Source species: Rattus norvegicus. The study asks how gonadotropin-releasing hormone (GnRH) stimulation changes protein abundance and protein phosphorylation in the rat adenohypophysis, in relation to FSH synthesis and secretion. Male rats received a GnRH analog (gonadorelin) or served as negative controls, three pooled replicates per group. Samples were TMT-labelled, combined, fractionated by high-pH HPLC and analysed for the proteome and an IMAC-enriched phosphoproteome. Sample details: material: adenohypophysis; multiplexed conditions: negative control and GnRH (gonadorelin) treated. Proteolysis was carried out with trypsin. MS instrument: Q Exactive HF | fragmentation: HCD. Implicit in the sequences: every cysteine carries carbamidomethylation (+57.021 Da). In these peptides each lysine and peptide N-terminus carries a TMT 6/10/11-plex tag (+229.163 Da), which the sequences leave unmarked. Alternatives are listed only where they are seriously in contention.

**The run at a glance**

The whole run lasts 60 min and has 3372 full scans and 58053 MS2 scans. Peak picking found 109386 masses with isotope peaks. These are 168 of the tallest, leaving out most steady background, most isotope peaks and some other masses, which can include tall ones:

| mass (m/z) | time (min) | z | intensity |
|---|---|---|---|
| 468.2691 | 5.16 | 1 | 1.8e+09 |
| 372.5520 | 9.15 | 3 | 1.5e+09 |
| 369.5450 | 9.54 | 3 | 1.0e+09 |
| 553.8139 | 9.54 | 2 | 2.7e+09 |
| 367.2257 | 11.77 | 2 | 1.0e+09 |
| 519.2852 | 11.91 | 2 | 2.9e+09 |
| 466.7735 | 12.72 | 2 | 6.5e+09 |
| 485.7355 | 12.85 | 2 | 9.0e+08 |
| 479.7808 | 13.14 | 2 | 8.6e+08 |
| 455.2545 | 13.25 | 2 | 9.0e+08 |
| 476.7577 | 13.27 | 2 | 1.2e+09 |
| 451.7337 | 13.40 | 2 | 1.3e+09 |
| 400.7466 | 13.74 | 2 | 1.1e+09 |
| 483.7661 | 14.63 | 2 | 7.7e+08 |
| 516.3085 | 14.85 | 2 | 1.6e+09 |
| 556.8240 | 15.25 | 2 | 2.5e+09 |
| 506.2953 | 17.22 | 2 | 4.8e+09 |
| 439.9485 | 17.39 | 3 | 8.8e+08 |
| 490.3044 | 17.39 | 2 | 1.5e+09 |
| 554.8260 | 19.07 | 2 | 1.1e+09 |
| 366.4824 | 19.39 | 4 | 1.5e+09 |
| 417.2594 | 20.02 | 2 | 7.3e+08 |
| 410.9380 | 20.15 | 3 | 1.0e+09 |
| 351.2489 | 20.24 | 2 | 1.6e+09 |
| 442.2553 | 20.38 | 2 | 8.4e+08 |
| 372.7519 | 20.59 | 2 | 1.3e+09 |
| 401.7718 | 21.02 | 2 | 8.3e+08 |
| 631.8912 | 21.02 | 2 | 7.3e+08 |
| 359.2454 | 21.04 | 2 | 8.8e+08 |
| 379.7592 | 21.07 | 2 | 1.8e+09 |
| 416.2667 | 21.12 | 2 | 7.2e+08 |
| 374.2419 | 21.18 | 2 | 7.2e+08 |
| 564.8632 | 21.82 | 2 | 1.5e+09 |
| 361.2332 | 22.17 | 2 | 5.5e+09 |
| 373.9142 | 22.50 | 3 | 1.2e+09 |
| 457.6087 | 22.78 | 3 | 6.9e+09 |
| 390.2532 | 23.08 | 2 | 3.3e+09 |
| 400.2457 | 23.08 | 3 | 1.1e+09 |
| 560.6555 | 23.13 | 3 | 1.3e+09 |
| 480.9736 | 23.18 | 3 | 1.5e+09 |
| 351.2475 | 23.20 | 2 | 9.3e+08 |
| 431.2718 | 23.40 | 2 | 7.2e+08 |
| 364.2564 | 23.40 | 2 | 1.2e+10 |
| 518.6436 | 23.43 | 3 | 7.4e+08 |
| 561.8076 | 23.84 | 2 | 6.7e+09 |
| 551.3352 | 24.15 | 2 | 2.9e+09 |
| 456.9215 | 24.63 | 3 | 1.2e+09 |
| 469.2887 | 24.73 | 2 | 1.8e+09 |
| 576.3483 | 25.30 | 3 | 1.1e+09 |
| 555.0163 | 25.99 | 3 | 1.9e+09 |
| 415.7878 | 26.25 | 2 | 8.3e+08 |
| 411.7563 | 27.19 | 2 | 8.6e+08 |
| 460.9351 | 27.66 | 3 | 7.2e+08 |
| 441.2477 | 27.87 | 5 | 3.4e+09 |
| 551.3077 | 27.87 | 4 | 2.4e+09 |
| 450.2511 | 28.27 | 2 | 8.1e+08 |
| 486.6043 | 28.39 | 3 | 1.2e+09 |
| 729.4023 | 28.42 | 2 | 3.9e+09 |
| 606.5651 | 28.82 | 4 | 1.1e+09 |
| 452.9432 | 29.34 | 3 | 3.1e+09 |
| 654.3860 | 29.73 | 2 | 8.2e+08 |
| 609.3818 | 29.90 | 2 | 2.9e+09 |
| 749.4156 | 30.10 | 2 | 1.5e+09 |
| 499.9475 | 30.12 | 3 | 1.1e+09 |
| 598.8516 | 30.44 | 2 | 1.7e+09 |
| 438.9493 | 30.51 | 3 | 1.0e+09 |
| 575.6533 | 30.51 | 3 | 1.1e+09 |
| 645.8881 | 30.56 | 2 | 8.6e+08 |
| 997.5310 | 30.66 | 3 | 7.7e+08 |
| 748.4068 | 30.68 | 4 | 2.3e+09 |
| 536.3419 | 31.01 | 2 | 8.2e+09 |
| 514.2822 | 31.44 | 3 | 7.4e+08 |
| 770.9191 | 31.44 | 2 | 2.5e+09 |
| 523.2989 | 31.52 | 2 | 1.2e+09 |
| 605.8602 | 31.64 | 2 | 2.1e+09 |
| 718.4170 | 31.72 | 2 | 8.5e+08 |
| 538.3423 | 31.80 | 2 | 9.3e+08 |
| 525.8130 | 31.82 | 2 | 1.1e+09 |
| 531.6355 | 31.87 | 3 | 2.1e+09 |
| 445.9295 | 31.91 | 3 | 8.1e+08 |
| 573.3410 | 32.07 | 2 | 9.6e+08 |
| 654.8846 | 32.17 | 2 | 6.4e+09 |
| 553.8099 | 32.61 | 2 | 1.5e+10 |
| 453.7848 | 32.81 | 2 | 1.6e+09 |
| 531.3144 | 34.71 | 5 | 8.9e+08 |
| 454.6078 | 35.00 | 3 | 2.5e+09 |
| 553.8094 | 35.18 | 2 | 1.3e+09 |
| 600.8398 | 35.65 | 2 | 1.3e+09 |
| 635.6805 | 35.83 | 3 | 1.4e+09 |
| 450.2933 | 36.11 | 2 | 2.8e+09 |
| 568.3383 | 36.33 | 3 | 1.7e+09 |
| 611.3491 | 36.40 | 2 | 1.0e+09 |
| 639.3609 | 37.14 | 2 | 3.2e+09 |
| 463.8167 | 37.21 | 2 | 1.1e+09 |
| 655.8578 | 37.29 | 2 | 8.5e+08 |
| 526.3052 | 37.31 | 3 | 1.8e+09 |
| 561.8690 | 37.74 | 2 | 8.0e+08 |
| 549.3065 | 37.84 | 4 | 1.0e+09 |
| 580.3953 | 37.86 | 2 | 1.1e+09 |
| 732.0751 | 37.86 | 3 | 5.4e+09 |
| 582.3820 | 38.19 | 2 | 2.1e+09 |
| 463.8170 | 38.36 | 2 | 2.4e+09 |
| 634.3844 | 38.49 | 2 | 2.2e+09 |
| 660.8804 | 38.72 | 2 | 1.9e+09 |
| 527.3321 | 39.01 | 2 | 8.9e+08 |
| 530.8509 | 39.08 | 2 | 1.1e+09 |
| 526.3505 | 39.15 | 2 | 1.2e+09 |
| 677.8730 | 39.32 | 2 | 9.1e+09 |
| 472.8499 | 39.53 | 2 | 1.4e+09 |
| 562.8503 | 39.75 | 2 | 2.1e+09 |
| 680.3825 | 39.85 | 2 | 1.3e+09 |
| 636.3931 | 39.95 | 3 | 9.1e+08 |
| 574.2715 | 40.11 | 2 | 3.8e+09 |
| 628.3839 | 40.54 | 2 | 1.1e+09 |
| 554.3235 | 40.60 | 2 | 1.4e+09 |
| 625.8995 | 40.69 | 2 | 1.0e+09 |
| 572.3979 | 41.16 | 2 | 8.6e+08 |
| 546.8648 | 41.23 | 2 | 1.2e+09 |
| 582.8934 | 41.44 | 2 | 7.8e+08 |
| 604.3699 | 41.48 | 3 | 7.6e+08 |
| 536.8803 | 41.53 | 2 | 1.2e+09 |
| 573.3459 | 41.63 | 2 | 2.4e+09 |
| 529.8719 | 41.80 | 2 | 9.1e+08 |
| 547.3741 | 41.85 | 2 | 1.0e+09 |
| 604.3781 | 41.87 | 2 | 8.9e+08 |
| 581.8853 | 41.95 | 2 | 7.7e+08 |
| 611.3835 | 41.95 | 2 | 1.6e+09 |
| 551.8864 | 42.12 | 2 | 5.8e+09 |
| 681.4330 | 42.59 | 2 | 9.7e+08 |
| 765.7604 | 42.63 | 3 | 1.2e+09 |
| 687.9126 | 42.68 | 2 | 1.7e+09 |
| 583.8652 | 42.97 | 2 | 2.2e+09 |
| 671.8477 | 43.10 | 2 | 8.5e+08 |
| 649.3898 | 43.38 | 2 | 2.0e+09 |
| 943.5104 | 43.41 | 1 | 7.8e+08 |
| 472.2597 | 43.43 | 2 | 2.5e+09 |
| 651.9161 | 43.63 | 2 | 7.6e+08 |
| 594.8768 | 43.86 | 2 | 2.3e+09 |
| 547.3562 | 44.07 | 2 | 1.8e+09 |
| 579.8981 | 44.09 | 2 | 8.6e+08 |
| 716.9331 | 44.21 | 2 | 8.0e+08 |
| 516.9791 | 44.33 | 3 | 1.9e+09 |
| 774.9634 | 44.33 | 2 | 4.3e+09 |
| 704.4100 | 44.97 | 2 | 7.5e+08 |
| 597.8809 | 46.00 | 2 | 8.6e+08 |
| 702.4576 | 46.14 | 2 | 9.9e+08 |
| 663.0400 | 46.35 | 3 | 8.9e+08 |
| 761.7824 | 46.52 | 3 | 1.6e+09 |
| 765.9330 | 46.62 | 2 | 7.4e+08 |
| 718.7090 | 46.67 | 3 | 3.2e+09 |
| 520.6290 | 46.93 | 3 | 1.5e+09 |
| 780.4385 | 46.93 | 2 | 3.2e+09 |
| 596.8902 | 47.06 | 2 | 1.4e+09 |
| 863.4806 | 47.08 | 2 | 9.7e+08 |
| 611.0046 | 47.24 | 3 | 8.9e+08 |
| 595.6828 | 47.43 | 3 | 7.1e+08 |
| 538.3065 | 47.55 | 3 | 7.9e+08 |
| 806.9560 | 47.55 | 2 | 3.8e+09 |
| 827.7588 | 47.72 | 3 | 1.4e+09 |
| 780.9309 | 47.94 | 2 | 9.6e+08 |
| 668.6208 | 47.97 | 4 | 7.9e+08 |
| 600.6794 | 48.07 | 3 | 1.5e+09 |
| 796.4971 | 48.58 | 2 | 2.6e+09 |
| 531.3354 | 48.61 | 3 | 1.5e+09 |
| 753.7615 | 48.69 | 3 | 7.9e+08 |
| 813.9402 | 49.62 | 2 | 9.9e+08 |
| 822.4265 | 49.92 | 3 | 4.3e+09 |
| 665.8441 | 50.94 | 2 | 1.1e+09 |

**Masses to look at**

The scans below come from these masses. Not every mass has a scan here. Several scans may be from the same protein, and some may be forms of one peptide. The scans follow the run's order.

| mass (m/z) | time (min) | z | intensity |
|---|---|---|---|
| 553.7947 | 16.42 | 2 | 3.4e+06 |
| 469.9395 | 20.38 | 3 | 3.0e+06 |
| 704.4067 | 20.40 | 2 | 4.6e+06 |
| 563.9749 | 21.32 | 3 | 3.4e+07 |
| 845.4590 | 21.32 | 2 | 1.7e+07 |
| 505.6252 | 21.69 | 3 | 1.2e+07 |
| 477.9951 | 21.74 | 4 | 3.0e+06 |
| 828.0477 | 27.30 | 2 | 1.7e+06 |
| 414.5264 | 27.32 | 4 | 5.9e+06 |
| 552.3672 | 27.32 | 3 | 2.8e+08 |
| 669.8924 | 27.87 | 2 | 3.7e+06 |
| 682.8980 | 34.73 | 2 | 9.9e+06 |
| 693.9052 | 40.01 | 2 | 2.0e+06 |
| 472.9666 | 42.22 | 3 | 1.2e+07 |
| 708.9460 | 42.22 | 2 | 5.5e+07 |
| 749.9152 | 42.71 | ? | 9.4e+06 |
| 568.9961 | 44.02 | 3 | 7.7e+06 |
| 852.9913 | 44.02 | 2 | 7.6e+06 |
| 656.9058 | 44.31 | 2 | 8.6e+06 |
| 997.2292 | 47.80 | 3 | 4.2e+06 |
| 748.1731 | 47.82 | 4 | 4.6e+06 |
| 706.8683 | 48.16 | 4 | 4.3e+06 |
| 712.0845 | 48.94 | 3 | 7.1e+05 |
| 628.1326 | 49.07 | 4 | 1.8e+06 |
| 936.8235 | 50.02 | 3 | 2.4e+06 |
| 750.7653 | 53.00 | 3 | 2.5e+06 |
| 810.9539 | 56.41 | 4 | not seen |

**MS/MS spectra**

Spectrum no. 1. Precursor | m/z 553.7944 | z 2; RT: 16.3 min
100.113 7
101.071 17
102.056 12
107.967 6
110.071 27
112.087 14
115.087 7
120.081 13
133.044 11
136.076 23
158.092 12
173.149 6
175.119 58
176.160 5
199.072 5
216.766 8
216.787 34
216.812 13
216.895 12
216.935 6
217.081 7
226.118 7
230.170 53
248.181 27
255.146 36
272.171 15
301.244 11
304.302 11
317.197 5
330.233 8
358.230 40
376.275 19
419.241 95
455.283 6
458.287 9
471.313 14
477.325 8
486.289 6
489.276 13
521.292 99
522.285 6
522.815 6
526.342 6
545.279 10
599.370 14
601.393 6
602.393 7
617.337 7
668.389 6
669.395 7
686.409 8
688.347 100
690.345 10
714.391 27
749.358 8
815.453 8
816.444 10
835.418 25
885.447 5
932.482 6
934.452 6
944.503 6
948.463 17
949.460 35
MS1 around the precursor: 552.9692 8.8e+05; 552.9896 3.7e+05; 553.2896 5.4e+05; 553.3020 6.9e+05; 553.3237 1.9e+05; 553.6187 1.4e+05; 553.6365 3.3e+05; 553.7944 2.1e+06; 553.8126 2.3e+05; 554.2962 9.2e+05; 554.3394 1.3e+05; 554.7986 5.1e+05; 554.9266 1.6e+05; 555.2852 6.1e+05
What each peak is: [(101.071, "imm. Q"), (112.087, "imm. R-NH3"), (120.081, "imm. F"), (158.092, "y1-NH3"), (175.119, "y1"), (230.170, "cleaved tag"), (255.146, "y2-NH3"), (272.171, "y2"), (330.233, "a1"), (358.230, "b1"), (419.241, "y3"), (458.287, "a2"), (486.289, "b2"), (545.279, "prec-NH3^2"), (688.347, "b4"), (749.358, "y6"), (835.418, "b5")]
Match: QQSDFPR
Certainty: low, 45%
Also possible: another sequence or form - low, 55%
Source protein: Probable ATP-dependent RNA helicase DHX40 (Dhx40, Q5XI69), if the peptide is right
Likely co-fragmented peptide: QLQSEQPQTAAAR, 3+, precursor 552.97. Ions: b2 471.313, y5 489.276, b3 599.370, y6 617.337, b4 686.409, y7 714.391, b5 815.453

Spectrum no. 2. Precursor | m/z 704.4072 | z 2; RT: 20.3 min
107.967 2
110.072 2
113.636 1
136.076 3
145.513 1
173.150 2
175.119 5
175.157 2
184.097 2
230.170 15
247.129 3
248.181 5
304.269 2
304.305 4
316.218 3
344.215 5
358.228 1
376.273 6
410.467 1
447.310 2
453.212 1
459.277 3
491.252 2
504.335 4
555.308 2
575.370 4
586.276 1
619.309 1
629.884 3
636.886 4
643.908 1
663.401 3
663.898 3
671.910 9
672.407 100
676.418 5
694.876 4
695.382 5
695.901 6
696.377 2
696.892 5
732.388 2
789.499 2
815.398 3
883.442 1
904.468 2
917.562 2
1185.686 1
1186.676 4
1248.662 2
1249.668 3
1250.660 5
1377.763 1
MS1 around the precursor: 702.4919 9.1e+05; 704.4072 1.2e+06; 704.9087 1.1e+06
What each peak is: [(230.170, "cleaved tag"), (316.218, "a1"), (344.215, "b1"), (376.273, "y1"), (447.310, "y2"), (459.277, "y7^2"), (491.252, "b2"), (504.335, "y3"), (555.308, "b3-CH4SO"), (575.370, "y4"), (619.309, "b3"), (672.407, "prec-CH4SO^2"), (676.418, "y5"), (695.901, "prec-NH3^2"), (732.388, "b4"), (789.499, "y6"), (904.468, "b6"), (917.562, "y7")]
Match: NM[Oxidation]QLTAGAK
Certainty: very high, 99%
Source protein: Pre-mRNA-splicing factor SPF27 (Bcas2, F7F5E6)

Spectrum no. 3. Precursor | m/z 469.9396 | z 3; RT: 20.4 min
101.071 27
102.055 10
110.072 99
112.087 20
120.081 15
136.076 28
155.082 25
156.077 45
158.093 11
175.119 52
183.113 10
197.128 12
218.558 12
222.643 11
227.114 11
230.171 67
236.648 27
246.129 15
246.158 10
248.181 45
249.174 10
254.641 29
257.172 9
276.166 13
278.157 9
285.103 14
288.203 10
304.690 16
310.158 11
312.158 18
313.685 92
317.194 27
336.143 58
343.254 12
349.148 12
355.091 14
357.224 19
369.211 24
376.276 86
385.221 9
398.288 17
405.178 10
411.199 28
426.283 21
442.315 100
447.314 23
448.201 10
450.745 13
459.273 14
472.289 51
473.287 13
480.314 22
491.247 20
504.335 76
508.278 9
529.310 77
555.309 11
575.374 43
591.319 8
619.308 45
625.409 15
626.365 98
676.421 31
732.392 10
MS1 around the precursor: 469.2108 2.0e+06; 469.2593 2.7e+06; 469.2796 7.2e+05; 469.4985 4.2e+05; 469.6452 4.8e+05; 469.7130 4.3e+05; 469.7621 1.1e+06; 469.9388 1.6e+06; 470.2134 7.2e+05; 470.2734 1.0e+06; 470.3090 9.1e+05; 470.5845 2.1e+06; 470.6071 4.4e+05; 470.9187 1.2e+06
Same neutral mass as scan 2, at another charge and at about the same time. The peaks in common include that scan's b2, b3, b4, y1, y2, y3, y4 and y5.
What each peak is: [(101.071, "imm. Q"), (230.171, "cleaved tag"), (376.276, "y1"), (447.314, "y2"), (491.247, "b2"), (504.335, "y3"), (555.309, "b3-CH4SO"), (575.374, "y4"), (591.319, "a3"), (619.308, "b3"), (676.421, "y5"), (732.392, "b4")]
Match: NM[Oxidation]QLTAGAK
Certainty: very high, 99%
Source protein: Pre-mRNA-splicing factor SPF27 (Bcas2, F7F5E6)

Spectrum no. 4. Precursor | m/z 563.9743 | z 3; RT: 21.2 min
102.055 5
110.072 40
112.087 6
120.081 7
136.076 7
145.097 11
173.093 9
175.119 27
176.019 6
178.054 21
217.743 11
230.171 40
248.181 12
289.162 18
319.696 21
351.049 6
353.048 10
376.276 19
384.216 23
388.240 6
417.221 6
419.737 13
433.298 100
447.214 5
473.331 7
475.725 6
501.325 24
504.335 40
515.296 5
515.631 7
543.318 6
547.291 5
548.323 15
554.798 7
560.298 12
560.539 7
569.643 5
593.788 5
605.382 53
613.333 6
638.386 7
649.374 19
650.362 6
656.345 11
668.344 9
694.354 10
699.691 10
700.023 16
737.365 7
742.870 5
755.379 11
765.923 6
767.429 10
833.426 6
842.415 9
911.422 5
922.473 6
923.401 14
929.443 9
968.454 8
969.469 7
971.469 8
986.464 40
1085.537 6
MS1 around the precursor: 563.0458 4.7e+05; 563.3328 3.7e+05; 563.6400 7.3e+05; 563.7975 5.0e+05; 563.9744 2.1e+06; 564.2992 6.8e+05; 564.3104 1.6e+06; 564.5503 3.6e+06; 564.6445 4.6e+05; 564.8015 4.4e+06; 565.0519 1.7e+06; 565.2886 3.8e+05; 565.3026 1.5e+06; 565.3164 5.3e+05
What each peak is: [(136.076, "imm. Y"), (230.171, "cleaved tag"), (376.276, "y1"), (433.298, "y2"), (504.335, "y3"), (605.382, "y4"), (668.344, "b4"), (737.365, "b5-H2O"), (755.379, "b5"), (842.415, "b6"), (929.443, "b7"), (968.454, "b8-H2O"), (986.464, "b8"), (1085.537, "b9")]
Match: YSTSSSSGVTAGK
Certainty: very high, 99%
Source protein: MICOS complex subunit Mic60 (Immt, Q3KR86)

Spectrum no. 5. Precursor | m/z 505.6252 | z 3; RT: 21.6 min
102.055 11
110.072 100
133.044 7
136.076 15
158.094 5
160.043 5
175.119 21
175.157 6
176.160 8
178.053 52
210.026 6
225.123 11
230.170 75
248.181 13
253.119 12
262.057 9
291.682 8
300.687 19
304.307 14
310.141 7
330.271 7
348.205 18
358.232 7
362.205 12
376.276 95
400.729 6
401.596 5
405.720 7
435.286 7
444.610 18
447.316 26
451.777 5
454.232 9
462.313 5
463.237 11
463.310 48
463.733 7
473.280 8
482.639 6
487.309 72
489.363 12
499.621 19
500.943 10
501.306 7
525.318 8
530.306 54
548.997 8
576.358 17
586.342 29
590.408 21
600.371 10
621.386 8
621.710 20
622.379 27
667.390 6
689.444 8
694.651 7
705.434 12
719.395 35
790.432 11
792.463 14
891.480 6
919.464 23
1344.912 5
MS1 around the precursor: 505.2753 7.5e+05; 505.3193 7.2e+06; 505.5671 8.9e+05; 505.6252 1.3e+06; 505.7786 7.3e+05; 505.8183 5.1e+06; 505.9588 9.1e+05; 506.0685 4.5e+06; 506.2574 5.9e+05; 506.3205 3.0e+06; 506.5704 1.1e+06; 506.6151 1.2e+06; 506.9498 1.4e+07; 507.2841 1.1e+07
What each peak is: [(110.072, "imm. H"), (230.170, "cleaved tag"), (362.205, "b4^2"), (376.276, "y1"), (405.720, "b5^2"), (454.232, "b6-H2O^2"), (463.237, "b6^2"), (489.363, "y2"), (499.621, "prec-H2O^3"), (586.342, "b3"), (590.408, "y3"), (705.434, "y4"), (792.463, "y5")]
Match: IQDHSDTLK
Certainty: very high, 99%
Source protein: Probable ATP-dependent RNA helicase DHX40 (Dhx40, Q5XI69)

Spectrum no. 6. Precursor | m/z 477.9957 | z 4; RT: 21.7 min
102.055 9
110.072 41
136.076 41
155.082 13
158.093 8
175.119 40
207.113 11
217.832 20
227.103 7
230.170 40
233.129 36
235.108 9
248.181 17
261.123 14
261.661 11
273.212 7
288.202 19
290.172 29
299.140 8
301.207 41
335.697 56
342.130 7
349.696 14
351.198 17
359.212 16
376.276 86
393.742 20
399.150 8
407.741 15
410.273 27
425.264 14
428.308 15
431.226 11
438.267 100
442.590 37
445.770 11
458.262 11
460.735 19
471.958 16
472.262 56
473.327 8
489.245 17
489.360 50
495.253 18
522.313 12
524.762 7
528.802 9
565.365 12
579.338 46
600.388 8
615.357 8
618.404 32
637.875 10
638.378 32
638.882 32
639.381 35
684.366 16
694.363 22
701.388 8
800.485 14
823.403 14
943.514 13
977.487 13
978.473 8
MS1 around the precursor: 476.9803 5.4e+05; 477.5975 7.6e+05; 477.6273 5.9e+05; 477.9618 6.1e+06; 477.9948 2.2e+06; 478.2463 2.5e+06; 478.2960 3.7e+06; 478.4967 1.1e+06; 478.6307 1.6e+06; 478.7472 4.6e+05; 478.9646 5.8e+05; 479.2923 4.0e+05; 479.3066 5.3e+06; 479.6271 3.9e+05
What each peak is: [(102.055, "imm. E"), (110.072, "imm. H"), (136.076, "imm. Y"), (155.082, "internal-GP"), (158.093, "y1-NH3"), (175.119, "y1"), (207.113, "internal-YA-CO"), (227.103, "internal-PE"), (230.170, "cleaved tag"), (233.129, "internal-PY-CO"), (235.108, "internal-YA"), (261.123, "internal-PY"), (261.661, "y4^2"), (273.212, "a1"), (288.202, "y2"), (290.172, "y5^2"), (301.207, "b1"), (342.130, "internal-PED"), (349.696, "b4^2"), (399.150, "internal-GPED"), (410.273, "a2"), (425.264, "y3"), (431.226, "b5^2"), (438.267, "b2"), (460.735, "y8^2"), (489.245, "y9^2"), (495.253, "b7^2"), (522.313, "y4"), (524.762, "y10^2"), (579.338, "y5"), (694.363, "y6"), (823.403, "y7"), (977.487, "y9")]
Match: AHPYYAGPEDGPHLR
Certainty: very high, 99%
Source protein: TBC1 domain family member 25 (Tbc1d25, B1WBS1)

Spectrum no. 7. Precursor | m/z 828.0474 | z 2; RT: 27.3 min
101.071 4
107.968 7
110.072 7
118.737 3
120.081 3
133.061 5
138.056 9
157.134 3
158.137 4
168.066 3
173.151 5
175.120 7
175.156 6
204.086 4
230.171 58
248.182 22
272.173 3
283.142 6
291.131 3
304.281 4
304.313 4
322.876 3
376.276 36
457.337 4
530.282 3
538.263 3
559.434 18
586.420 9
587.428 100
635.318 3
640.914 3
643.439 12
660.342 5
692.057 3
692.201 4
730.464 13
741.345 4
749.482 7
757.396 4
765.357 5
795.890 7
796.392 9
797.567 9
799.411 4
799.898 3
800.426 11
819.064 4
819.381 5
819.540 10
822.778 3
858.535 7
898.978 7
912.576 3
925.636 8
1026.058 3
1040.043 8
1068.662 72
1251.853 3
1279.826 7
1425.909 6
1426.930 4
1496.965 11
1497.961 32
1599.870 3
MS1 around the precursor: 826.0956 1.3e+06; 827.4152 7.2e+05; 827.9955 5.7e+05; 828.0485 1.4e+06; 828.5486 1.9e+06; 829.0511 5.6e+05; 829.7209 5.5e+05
What each peak is: [(101.071, "imm. Q"), (230.171, "cleaved tag"), (376.276, "y1"), (559.434, "a1"), (586.420, "y3"), (587.428, "b1"), (643.439, "y4"), (730.464, "y5"), (797.567, "b3"), (819.540, "prec-NH3^2"), (858.535, "y6"), (925.636, "b4"), (1068.662, "y8"), (1279.826, "b8")]
Match: KPIQSGPLK
Certainty: very high, 98%
Source protein: MICOS complex subunit Mic60 (Immt, Q3KR86)

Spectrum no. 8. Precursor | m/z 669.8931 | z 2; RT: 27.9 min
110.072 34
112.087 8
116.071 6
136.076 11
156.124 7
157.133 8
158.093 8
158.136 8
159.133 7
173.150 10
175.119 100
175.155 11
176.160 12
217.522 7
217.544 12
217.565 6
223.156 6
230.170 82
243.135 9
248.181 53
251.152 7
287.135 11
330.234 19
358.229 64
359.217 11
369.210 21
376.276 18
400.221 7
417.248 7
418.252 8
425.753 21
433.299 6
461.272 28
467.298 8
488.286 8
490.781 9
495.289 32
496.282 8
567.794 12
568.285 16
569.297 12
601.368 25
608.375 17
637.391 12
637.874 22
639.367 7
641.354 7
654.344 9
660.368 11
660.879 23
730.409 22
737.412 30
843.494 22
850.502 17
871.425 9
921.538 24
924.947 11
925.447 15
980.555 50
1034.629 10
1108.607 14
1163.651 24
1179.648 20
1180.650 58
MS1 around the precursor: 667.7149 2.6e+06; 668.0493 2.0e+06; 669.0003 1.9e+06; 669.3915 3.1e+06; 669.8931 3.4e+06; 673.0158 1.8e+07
What each peak is: [(110.072, "imm. H"), (112.087, "imm. R-NH3"), (158.093, "y1-NH3"), (175.119, "y1"), (223.156, "internal-HI-CO"), (230.170, "cleaved tag"), (243.135, "internal-IE"), (251.152, "internal-HI"), (287.135, "y2-NH3"), (330.234, "a1"), (358.229, "b1"), (369.210, "b4^2"), (400.221, "y3-NH3"), (417.248, "y3"), (425.753, "b5^2"), (461.272, "b6^2"), (467.298, "a2"), (488.286, "y4"), (490.781, "y8^2"), (495.289, "b2"), (601.368, "y5"), (608.375, "b3"), (660.879, "prec-NH3^2"), (730.409, "y6"), (737.412, "b4"), (843.494, "y7"), (850.502, "b5"), (921.538, "b6"), (980.555, "y8"), (1034.629, "b7"), (1163.651, "b8")]
Match: QHIELALER selected as M+1
Certainty: very high, 99%
Source protein: MICOS complex subunit Mic60 (Immt, Q3KR86)

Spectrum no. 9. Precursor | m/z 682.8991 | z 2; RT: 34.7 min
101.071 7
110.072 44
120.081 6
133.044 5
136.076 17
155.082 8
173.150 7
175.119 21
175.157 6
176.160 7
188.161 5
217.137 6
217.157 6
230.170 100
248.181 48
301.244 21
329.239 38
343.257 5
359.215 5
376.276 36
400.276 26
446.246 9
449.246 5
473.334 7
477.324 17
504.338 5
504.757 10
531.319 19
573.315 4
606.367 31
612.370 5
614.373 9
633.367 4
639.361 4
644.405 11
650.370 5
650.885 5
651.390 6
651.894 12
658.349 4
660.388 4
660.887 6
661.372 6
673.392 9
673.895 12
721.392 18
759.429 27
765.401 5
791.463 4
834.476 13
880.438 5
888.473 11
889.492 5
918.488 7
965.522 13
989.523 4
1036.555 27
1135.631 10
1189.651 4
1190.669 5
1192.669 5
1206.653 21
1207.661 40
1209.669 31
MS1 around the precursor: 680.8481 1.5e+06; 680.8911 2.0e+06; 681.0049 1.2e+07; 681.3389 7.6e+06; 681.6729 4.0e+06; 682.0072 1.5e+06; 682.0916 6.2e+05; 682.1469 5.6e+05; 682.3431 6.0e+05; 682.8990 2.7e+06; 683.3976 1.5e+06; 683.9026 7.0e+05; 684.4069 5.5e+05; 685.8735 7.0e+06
What each peak is: [(230.170, "cleaved tag"), (301.244, "a1"), (329.239, "b1"), (376.276, "y1"), (400.276, "b2"), (477.324, "y2"), (531.319, "b3"), (606.367, "y3"), (644.405, "b4"), (673.895, "prec-H2O^2"), (721.392, "y4"), (759.429, "b5"), (834.476, "y5"), (888.473, "b6"), (965.522, "y6"), (989.523, "b7"), (1036.555, "y7")]
Match: VAMIDETK
Certainty: very high, 99%
Source protein: MICOS complex subunit Mic60 (Immt, Q3KR86)

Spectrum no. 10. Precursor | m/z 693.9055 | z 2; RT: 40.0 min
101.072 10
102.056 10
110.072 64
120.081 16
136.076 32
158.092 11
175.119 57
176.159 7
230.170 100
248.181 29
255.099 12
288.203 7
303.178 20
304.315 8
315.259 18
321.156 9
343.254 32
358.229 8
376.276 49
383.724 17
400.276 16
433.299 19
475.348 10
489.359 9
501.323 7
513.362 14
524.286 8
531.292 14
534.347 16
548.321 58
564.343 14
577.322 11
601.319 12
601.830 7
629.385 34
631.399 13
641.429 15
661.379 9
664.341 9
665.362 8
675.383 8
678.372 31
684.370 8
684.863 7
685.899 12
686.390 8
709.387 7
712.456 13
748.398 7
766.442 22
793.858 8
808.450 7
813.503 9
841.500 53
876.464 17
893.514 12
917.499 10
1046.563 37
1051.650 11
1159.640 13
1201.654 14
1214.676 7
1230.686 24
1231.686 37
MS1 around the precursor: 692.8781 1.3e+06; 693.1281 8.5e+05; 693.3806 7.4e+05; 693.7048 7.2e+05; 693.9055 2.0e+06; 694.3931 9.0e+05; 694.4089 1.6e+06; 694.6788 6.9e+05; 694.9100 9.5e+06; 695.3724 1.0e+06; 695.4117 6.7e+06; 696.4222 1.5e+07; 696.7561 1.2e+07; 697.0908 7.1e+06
What each peak is: none
Match: no peptide assigned

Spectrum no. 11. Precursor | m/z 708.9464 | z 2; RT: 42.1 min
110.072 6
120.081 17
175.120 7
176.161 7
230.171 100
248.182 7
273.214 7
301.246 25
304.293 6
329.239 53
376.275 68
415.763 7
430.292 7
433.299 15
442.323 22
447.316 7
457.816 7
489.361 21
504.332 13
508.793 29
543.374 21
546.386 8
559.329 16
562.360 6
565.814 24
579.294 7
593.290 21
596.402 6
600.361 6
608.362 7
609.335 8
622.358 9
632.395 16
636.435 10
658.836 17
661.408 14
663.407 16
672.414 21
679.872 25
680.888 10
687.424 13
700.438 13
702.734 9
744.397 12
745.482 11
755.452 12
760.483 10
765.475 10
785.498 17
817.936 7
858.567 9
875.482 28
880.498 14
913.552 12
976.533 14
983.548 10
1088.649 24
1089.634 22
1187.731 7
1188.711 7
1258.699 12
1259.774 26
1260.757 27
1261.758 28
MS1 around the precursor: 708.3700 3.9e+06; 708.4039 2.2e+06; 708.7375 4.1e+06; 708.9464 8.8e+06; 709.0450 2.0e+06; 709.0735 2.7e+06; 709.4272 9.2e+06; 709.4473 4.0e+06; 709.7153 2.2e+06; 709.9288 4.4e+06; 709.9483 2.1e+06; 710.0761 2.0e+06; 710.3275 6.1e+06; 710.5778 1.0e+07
What each peak is: [(230.171, "cleaved tag"), (301.246, "a1"), (329.239, "b1"), (376.275, "y1"), (430.292, "b2"), (504.332, "y2"), (559.329, "b3"), (632.395, "y3"), (672.414, "b4"), (700.438, "prec-NH3^2"), (745.482, "y4"), (785.498, "b5"), (858.567, "y5"), (913.552, "b6"), (1088.649, "y7")]
Match: VTELLQQK
Certainty: very high, 99%
Source protein: CDK5 regulatory subunit-associated protein 3 (Cdk5rap3, Q9JLH7)

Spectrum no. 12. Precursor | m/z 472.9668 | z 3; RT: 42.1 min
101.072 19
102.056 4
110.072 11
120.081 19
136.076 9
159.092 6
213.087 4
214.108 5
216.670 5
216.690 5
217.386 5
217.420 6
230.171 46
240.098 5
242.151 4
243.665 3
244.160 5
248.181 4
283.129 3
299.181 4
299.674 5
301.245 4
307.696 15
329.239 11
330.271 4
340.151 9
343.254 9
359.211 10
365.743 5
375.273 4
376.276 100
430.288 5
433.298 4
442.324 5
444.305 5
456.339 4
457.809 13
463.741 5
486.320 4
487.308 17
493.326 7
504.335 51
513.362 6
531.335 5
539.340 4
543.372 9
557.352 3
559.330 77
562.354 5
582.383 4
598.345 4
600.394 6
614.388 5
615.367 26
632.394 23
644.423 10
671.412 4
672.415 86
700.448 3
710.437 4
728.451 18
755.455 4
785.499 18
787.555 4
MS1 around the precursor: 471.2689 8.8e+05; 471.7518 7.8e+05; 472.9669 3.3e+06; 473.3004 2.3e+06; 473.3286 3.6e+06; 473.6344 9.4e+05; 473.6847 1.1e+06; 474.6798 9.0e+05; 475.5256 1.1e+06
The same neutral mass as scan 11, in a different charge state and at about the same time. Shared peaks include that scan's b1, b2, b3, b4, b5, y1, y2 and y3.
What each peak is: [(101.072, "imm. Q"), (102.056, "imm. E"), (230.171, "cleaved tag"), (242.151, "internal-LQ"), (244.160, "y2-NH3^2"), (301.245, "a1"), (329.239, "b1"), (376.276, "y1"), (430.288, "b2"), (487.308, "y2-NH3"), (504.335, "y2"), (531.335, "a3"), (559.330, "b3"), (614.388, "y3-H2O"), (615.367, "y3-NH3"), (632.394, "y3"), (644.423, "a4"), (672.415, "b4"), (728.451, "y4-NH3"), (785.499, "b5")]
Match: VTELLQQK
Certainty: very high, 99%
Source protein: CDK5 regulatory subunit-associated protein 3 (Cdk5rap3, Q9JLH7)

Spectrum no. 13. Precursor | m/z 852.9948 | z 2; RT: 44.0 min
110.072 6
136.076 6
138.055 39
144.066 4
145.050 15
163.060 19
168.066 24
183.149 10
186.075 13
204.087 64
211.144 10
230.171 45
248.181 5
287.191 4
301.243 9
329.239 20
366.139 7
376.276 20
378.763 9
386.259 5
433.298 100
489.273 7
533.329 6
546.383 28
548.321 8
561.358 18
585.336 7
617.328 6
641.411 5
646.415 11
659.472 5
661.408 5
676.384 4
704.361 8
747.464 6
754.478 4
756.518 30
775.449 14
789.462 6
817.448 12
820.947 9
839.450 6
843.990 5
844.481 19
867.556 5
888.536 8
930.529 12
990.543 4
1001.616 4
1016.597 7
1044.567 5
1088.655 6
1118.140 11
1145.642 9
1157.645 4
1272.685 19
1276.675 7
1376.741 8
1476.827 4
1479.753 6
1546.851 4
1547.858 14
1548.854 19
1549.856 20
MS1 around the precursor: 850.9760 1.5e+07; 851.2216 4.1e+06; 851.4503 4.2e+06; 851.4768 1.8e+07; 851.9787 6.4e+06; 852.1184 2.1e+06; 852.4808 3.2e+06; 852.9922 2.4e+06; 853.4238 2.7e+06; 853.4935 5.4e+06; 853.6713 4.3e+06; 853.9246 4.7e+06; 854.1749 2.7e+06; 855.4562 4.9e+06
What each peak is: [(230.171, "cleaved tag"), (301.243, "a1"), (329.239, "b1"), (376.276, "y1"), (433.298, "y2"), (489.273, "b2"), (548.321, "y3"), (617.328, "b3"), (661.408, "y4"), (704.361, "b4"), (775.449, "y5"), (817.448, "b5"), (843.990, "prec-H2O^2"), (844.481, "prec-NH3^2"), (888.536, "y6"), (930.529, "b6"), (1001.616, "y7"), (1044.567, "b7"), (1088.655, "y8"), (1157.645, "b8"), (1272.685, "b9"), (1376.741, "y10")]
Match: VCQSLINLDGK
Certainty: very high, 99%
Source protein: Type 2 phosphatidylinositol 4,5-bisphosphate 4-phosphatase (Pip4p2, Q4V888)

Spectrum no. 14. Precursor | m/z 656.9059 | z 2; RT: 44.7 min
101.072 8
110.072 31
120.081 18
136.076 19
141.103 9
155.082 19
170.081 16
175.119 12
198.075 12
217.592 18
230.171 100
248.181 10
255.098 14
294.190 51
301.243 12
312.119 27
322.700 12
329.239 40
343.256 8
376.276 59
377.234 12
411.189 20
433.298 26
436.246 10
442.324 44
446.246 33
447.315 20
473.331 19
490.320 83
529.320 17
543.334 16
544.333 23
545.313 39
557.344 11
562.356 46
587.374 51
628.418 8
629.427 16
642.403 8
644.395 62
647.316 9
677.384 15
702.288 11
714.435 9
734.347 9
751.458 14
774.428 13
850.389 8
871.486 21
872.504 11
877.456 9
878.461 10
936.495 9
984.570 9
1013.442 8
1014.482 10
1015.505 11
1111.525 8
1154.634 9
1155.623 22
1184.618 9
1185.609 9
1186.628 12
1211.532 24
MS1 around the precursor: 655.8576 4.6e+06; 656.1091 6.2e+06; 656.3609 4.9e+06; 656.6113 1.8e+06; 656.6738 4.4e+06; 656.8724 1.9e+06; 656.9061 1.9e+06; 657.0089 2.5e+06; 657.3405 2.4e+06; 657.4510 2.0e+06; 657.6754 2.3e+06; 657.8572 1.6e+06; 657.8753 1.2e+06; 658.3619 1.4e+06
What each peak is: [(230.171, "cleaved tag"), (301.243, "a1"), (329.239, "b1"), (376.276, "y1"), (436.246, "y5^2"), (442.324, "b2"), (562.356, "y2"), (677.384, "y3"), (751.458, "b5"), (774.428, "y4"), (871.486, "y5"), (984.570, "y6")]
Match: VLPPN[Deamidated]WK
Certainty: very high, 99%
Source protein: Small ribosomal subunit protein uS15 (Rps13, P62278)

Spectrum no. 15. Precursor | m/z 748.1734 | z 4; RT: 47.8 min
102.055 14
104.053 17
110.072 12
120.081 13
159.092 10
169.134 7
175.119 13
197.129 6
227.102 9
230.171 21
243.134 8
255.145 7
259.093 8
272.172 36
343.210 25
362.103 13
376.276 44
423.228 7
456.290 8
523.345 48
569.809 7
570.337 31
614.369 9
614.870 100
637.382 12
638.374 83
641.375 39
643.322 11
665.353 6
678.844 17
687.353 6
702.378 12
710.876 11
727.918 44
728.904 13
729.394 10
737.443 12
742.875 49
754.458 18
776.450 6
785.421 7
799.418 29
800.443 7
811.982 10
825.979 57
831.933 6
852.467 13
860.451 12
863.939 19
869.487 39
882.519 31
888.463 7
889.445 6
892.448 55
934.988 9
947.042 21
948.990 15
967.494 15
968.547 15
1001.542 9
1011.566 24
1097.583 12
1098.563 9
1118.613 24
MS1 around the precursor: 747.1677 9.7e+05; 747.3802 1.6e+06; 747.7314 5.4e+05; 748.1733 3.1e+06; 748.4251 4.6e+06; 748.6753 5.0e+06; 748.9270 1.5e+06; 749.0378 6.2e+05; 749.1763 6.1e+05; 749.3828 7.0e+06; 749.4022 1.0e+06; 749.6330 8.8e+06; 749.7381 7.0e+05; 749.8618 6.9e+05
What each peak is: [(102.055, "imm. E"), (169.134, "internal-PV-CO"), (175.119, "y1"), (197.129, "internal-PV"), (227.102, "internal-PE"), (230.171, "cleaved tag"), (243.134, "internal-LE"), (255.145, "y2-NH3"), (259.093, "internal-EE"), (272.172, "y2"), (343.210, "y3"), (423.228, "internal-PEPV"), (456.290, "y4"), (570.337, "y5"), (614.870, "b7^2"), (641.375, "y6"), (665.353, "internal-PEPVIE"), (727.918, "b9^2"), (729.394, "b4"), (754.458, "y7"), (776.450, "b10^2"), (800.443, "b5"), (825.979, "b11^2"), (852.467, "y8-NH3"), (869.487, "y8"), (882.519, "b12^2"), (947.042, "b13^2"), (968.547, "y9"), (1011.566, "b14^2"), (1118.613, "b16^2")]
Match: EQLEAAKPEPVIEEVDLANLAPR
Certainty: very high, 99%
Source protein: Coiled-coil domain containing 12 (Ccdc12, A0ABK0LVA5)

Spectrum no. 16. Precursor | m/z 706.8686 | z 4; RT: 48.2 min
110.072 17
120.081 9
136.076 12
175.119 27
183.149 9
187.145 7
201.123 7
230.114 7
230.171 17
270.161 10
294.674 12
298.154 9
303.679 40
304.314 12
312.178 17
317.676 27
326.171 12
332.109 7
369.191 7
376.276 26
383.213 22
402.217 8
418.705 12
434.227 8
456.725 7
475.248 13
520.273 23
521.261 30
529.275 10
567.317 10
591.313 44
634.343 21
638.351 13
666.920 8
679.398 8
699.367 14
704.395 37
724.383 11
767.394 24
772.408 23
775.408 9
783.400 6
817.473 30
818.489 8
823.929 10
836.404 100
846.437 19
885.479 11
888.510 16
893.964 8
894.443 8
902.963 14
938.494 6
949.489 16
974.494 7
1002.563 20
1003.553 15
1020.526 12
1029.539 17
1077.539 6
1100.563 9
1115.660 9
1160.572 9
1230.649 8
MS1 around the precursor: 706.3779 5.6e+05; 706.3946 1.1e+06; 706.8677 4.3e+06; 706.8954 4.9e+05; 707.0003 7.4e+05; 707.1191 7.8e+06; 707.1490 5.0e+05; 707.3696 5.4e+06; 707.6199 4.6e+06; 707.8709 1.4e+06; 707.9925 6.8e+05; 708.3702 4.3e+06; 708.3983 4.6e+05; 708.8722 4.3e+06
What each peak is: [(110.072, "imm. H"), (175.119, "y1"), (201.123, "internal-SI"), (230.114, "internal-AGT"), (230.171, "cleaved tag"), (312.178, "y2"), (332.109, "internal-TDD"), (383.213, "y3"), (434.227, "b2"), (520.273, "y4"), (521.261, "b3"), (591.313, "y5"), (634.343, "b4"), (704.395, "y6"), (767.394, "y14^2"), (772.408, "b6-CH4SO"), (817.473, "y7"), (823.929, "y15^2"), (836.404, "b6"), (888.510, "y8"), (893.964, "y17-H2O^2"), (894.443, "y17-NH3^2"), (902.963, "y17^2"), (938.494, "y18^2"), (949.489, "b7"), (1002.563, "y9"), (1020.526, "b8"), (1077.539, "b9"), (1115.660, "y10"), (1160.572, "b10-H2O"), (1230.649, "y11")]
Match: GM[Oxidation]SISDLAGTLSTDDLNALIAHAHR
Certainty: very high, 99%
Source protein: MICOS complex subunit Mic60 (Immt, Q3KR86)

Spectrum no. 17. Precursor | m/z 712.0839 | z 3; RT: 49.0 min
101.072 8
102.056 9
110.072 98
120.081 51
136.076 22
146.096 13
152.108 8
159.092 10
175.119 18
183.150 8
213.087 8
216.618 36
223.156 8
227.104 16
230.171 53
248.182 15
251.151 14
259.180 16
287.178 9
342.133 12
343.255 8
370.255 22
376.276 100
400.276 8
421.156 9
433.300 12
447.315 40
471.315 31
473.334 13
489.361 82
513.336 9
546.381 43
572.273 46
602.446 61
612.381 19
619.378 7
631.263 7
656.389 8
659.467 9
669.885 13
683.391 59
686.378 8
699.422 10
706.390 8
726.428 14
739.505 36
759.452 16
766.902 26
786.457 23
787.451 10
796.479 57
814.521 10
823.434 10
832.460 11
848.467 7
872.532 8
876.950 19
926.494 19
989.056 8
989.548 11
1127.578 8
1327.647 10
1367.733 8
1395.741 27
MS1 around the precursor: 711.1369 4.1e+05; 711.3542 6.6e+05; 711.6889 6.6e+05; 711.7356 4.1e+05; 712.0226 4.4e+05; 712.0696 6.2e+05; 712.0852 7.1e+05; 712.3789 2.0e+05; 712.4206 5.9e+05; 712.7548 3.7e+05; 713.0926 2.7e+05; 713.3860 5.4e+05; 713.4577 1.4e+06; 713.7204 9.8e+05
What each peak is: [(102.056, "imm. E"), (110.072, "imm. H"), (136.076, "imm. Y"), (213.087, "internal-PD"), (223.156, "internal-HL-CO"), (227.104, "internal-PE"), (230.171, "cleaved tag"), (251.151, "internal-HL"), (370.255, "y4^2"), (376.276, "y1"), (400.276, "b2"), (471.315, "b3"), (489.361, "y2"), (602.446, "y3"), (669.885, "y9^2"), (683.391, "b5"), (726.428, "y10^2"), (739.505, "y4"), (766.902, "b12^2"), (796.479, "b6"), (832.460, "y12^2"), (1367.733, "a11"), (1395.741, "b11")]
Match: GLAPDLPED[Dehydrated]LYHLIK
Certainty: low, 55%
Also possible: GLAPDLPE[Dehydrated]DLYHLIK - very low, 30%; another sequence or form - very low, 15%
Positional isomers that this scan does not fully resolve.
Source protein: Small ribosomal subunit protein uS15 (Rps13, P62278)

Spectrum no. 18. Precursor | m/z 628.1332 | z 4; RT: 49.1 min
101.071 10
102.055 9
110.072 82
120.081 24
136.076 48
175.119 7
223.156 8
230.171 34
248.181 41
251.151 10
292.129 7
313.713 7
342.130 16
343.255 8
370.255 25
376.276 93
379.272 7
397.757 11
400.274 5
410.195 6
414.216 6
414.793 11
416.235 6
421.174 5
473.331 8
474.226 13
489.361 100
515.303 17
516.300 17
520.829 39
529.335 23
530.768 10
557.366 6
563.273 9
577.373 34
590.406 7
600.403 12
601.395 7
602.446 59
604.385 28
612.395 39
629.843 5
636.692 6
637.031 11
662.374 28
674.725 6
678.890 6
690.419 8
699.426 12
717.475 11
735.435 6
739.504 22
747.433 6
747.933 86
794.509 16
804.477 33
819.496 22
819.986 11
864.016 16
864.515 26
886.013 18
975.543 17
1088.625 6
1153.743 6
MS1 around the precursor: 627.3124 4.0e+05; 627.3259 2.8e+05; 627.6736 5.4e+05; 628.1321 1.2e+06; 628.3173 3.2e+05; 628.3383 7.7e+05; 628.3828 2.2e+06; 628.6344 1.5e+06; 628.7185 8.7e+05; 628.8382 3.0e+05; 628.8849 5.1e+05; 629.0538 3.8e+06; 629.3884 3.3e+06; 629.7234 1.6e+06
What each peak is: [(102.055, "imm. E"), (110.072, "imm. H"), (136.076, "imm. Y"), (223.156, "internal-HL-CO"), (230.171, "cleaved tag"), (251.151, "internal-HL"), (342.130, "internal-PED"), (370.255, "y4^2"), (376.276, "y1"), (379.272, "b3^2"), (414.216, "internal-LYH"), (414.793, "b4^2"), (489.361, "y2"), (520.829, "b6^2"), (577.373, "b7^2"), (602.446, "y3"), (636.692, "b13^3"), (637.031, "b13^3 M+1"), (678.890, "y9^2"), (690.419, "b9^2"), (735.435, "y10^2"), (739.504, "y4"), (747.933, "b10^2"), (804.477, "b11^2"), (886.013, "b12^2"), (1153.743, "b7")]
Match: KGLAPDLPEDLYHLIK
Certainty: very high, 99%
Source protein: Small ribosomal subunit protein uS15 (Rps13, P62278)

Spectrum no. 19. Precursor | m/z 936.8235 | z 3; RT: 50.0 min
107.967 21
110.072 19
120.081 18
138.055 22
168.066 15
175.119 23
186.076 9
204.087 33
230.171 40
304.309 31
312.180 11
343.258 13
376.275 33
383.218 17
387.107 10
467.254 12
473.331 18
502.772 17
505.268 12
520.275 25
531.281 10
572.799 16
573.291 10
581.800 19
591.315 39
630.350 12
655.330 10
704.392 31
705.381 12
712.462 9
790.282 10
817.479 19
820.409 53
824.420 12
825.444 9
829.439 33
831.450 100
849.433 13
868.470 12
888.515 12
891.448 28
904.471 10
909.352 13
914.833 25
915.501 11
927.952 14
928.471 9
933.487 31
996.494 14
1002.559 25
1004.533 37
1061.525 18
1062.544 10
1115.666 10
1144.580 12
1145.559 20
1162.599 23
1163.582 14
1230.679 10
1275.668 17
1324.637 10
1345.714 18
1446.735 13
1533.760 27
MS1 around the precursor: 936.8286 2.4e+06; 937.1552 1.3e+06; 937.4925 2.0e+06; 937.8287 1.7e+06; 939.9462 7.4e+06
Relative to scan 16, this peptide measures about 16.00 Da lighter. Recurring here: scan 16's y2, y3, y4, y5, y6, y7, y8 and y9. Shifted by that mass: that scan's b3 to 505.268, b6 to 820.409, b7 to 933.487, b8 to 1004.533.
What each peak is: [(110.072, "imm. H"), (175.119, "y1"), (230.171, "cleaved tag"), (312.180, "y2"), (383.218, "y3"), (505.268, "b3"), (520.275, "y4"), (591.315, "y5"), (704.392, "y6"), (705.381, "b5"), (817.479, "y7"), (820.409, "b6"), (888.515, "y8"), (933.487, "b7"), (1002.559, "y9"), (1004.533, "b8"), (1144.580, "b10-H2O"), (1162.599, "b10"), (1230.679, "y11"), (1275.668, "b11"), (1345.714, "y12"), (1446.735, "y13"), (1533.760, "y14")]
Match: GMSISDLAGTLSTDDLNALIAHAHR
Certainty: very high, 99%
Source protein: MICOS complex subunit Mic60 (Immt, Q3KR86)

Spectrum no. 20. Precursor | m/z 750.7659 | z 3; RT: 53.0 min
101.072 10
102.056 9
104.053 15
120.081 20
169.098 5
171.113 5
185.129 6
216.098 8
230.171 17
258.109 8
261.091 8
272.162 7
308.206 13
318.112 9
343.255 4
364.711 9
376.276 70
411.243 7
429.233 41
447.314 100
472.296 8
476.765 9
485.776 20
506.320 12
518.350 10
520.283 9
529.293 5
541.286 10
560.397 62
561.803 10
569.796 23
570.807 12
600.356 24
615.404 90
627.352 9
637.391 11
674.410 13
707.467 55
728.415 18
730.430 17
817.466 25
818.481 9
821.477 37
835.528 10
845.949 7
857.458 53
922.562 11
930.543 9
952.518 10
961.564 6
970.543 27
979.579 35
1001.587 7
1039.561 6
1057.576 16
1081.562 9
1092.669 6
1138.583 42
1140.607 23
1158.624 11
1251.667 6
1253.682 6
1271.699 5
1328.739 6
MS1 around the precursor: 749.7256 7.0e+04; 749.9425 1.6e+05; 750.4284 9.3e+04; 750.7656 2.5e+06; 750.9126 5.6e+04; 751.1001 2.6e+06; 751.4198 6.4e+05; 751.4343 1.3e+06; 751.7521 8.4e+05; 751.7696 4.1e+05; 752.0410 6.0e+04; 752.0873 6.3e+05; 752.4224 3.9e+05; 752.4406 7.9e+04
What each peak is: [(101.072, "imm. Q"), (102.056, "imm. E"), (120.081, "imm. F"), (171.113, "internal-LG"), (185.129, "internal-LA"), (216.098, "internal-SQ"), (230.171, "cleaved tag"), (258.109, "internal-QE"), (272.162, "internal-TLG"), (376.276, "y1"), (447.314, "y2"), (472.296, "b2"), (560.397, "y3"), (600.356, "b3"), (707.467, "y4"), (728.415, "b4"), (835.528, "y5"), (857.458, "b5"), (922.562, "y6"), (961.564, "y7-H2O"), (970.543, "b6"), (979.579, "y7"), (1039.561, "b7-H2O"), (1057.576, "b7"), (1092.669, "y8"), (1140.607, "b8-H2O"), (1158.624, "b8"), (1271.699, "b9"), (1328.739, "b10")]
Match: ELQQELSTLGSQFLAK
Certainty: very high, 98%
Source protein: Alpha hemoglobin stabilizing protein (Ahsp, F7F635)
Likely co-fragmented peptide: LYPAFMEGIALSDPAAK, 3+, precursor 751.42. Ions: b2 506.320, y3 518.350, y4 615.404, b4 674.410, y5 730.430, y6 817.466, b5 821.477, y7 930.543, b6 952.518, y8 1001.587, b7 1081.562, b8 1138.583, b9 1251.667

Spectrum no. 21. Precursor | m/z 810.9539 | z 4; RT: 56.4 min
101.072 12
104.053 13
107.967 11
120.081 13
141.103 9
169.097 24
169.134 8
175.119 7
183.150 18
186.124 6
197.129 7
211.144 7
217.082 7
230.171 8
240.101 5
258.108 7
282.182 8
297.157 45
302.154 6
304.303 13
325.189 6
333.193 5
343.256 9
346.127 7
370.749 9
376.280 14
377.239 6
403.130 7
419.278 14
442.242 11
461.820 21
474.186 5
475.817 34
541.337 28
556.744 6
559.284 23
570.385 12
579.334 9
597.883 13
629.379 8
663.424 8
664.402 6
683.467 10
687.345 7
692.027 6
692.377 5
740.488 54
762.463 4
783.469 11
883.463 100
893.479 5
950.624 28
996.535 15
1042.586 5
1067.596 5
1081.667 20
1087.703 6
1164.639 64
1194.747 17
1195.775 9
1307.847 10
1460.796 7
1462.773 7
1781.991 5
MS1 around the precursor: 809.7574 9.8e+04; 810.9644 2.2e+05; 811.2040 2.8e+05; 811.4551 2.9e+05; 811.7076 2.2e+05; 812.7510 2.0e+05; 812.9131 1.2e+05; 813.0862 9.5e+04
What each peak is: [(101.072, "imm. Q"), (104.053, "imm. M"), (141.103, "internal-PA-CO"), (169.097, "internal-PA"), (169.134, "internal-PV-CO"), (175.119, "y1"), (183.150, "internal-PI-CO"), (197.129, "internal-PV"), (211.144, "internal-PI"), (217.082, "internal-SE"), (230.171, "cleaved tag"), (240.101, "internal-EQ-H2O"), (258.108, "internal-EQ"), (282.182, "internal-PAL"), (297.157, "internal-QPA"), (325.189, "internal-PVQ"), (333.193, "y3"), (343.256, "b1"), (346.127, "internal-SEE"), (442.242, "y8^2"), (474.186, "internal-SEEQ"), (559.284, "y5"), (570.385, "b3"), (683.467, "b4"), (687.345, "y6"), (740.488, "b5"), (883.463, "y8"), (950.624, "b7"), (996.535, "y9"), (1067.596, "y10"), (1081.667, "b8"), (1164.639, "y11"), (1194.747, "b9"), (1307.847, "b10"), (1460.796, "y14")]
Match: IINLGPIMLISEEQPAQPALPVQPEGTR
Certainty: very high, 99%
Source protein: Type 2 phosphatidylinositol 4,5-bisphosphate 4-phosphatase (Pip4p2, Q4V888)

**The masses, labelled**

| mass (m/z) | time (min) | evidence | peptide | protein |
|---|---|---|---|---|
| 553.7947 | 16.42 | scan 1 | QQSDFPR (only a guess) | Dhx40, if the peptide is right |
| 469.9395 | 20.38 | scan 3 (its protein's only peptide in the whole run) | NM[Oxidation]QLTAGAK | Bcas2 (rests on one peptide) |
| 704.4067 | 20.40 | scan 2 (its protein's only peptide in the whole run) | NM[Oxidation]QLTAGAK | Bcas2 (rests on one peptide) |
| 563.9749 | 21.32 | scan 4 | YSTSSSSGVTAGK | Immt |
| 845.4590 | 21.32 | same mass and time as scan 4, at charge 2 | YSTSSSSGVTAGK | Immt |
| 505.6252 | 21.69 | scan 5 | IQDHSDTLK | Dhx40 |
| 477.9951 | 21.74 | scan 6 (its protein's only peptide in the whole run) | AHPYYAGPEDGPHLR | Tbc1d25 (rests on one peptide) |
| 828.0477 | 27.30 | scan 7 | KPIQSGPLK | Immt |
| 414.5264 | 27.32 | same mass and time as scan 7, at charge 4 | KPIQSGPLK | Immt |
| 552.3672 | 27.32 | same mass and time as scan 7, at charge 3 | KPIQSGPLK | Immt |
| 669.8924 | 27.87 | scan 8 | QHIELALER selected as M+1 | Immt |
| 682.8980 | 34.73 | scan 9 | VAMIDETK | Immt |
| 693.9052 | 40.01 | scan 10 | unknown | - |
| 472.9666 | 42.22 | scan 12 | VTELLQQK | Cdk5rap3 |
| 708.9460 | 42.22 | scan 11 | VTELLQQK | Cdk5rap3 |
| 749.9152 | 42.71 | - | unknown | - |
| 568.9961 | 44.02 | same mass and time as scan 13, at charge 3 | VCQSLINLDGK | Pip4p2 |
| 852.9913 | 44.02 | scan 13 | VCQSLINLDGK | Pip4p2 |
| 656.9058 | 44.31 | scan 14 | VLPPN[Deamidated]WK | Rps13 |
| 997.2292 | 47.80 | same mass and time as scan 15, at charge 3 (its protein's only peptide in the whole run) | EQLEAAKPEPVIEEVDLANLAPR | Ccdc12 (rests on one peptide) |
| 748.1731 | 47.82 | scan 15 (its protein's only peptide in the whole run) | EQLEAAKPEPVIEEVDLANLAPR | Ccdc12 (rests on one peptide) |
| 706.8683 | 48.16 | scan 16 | GM[Oxidation]SISDLAGTLSTDDLNALIAHAHR | Immt |
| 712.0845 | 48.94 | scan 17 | GLAPDLPED[Dehydrated]LYHLIK (site uncertain) | Rps13 |
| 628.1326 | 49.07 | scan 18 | KGLAPDLPEDLYHLIK | Rps13 |
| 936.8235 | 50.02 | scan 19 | GMSISDLAGTLSTDDLNALIAHAHR | Immt |
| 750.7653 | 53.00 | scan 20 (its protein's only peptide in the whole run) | ELQQELSTLGSQFLAK | Ahsp (rests on one peptide) |
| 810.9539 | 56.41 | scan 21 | IINLGPIMLISEEQPAQPALPVQPEGTR | Pip4p2 |

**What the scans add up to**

- Scans 4, 7, 8, 9, 16 and 19: 5 peptides of MICOS complex subunit Mic60 (Immt, Q3KR86). These scans cover residues 33-45, 102-110, 338-362, 380-388 and 597-604 of its 609 residues.
- Scans 13 and 21: 2 peptides of Type 2 phosphatidylinositol 4,5-bisphosphate 4-phosphatase (Pip4p2, Q4V888). These scans cover residues 60-70 and 124-151 of its 257 residues.
- Scans 14, 17 and 18: 3 peptides of Small ribosomal subunit protein uS15 (Rps13, P62278). These scans cover residues 78-93 and 134-140 of its 151 residues.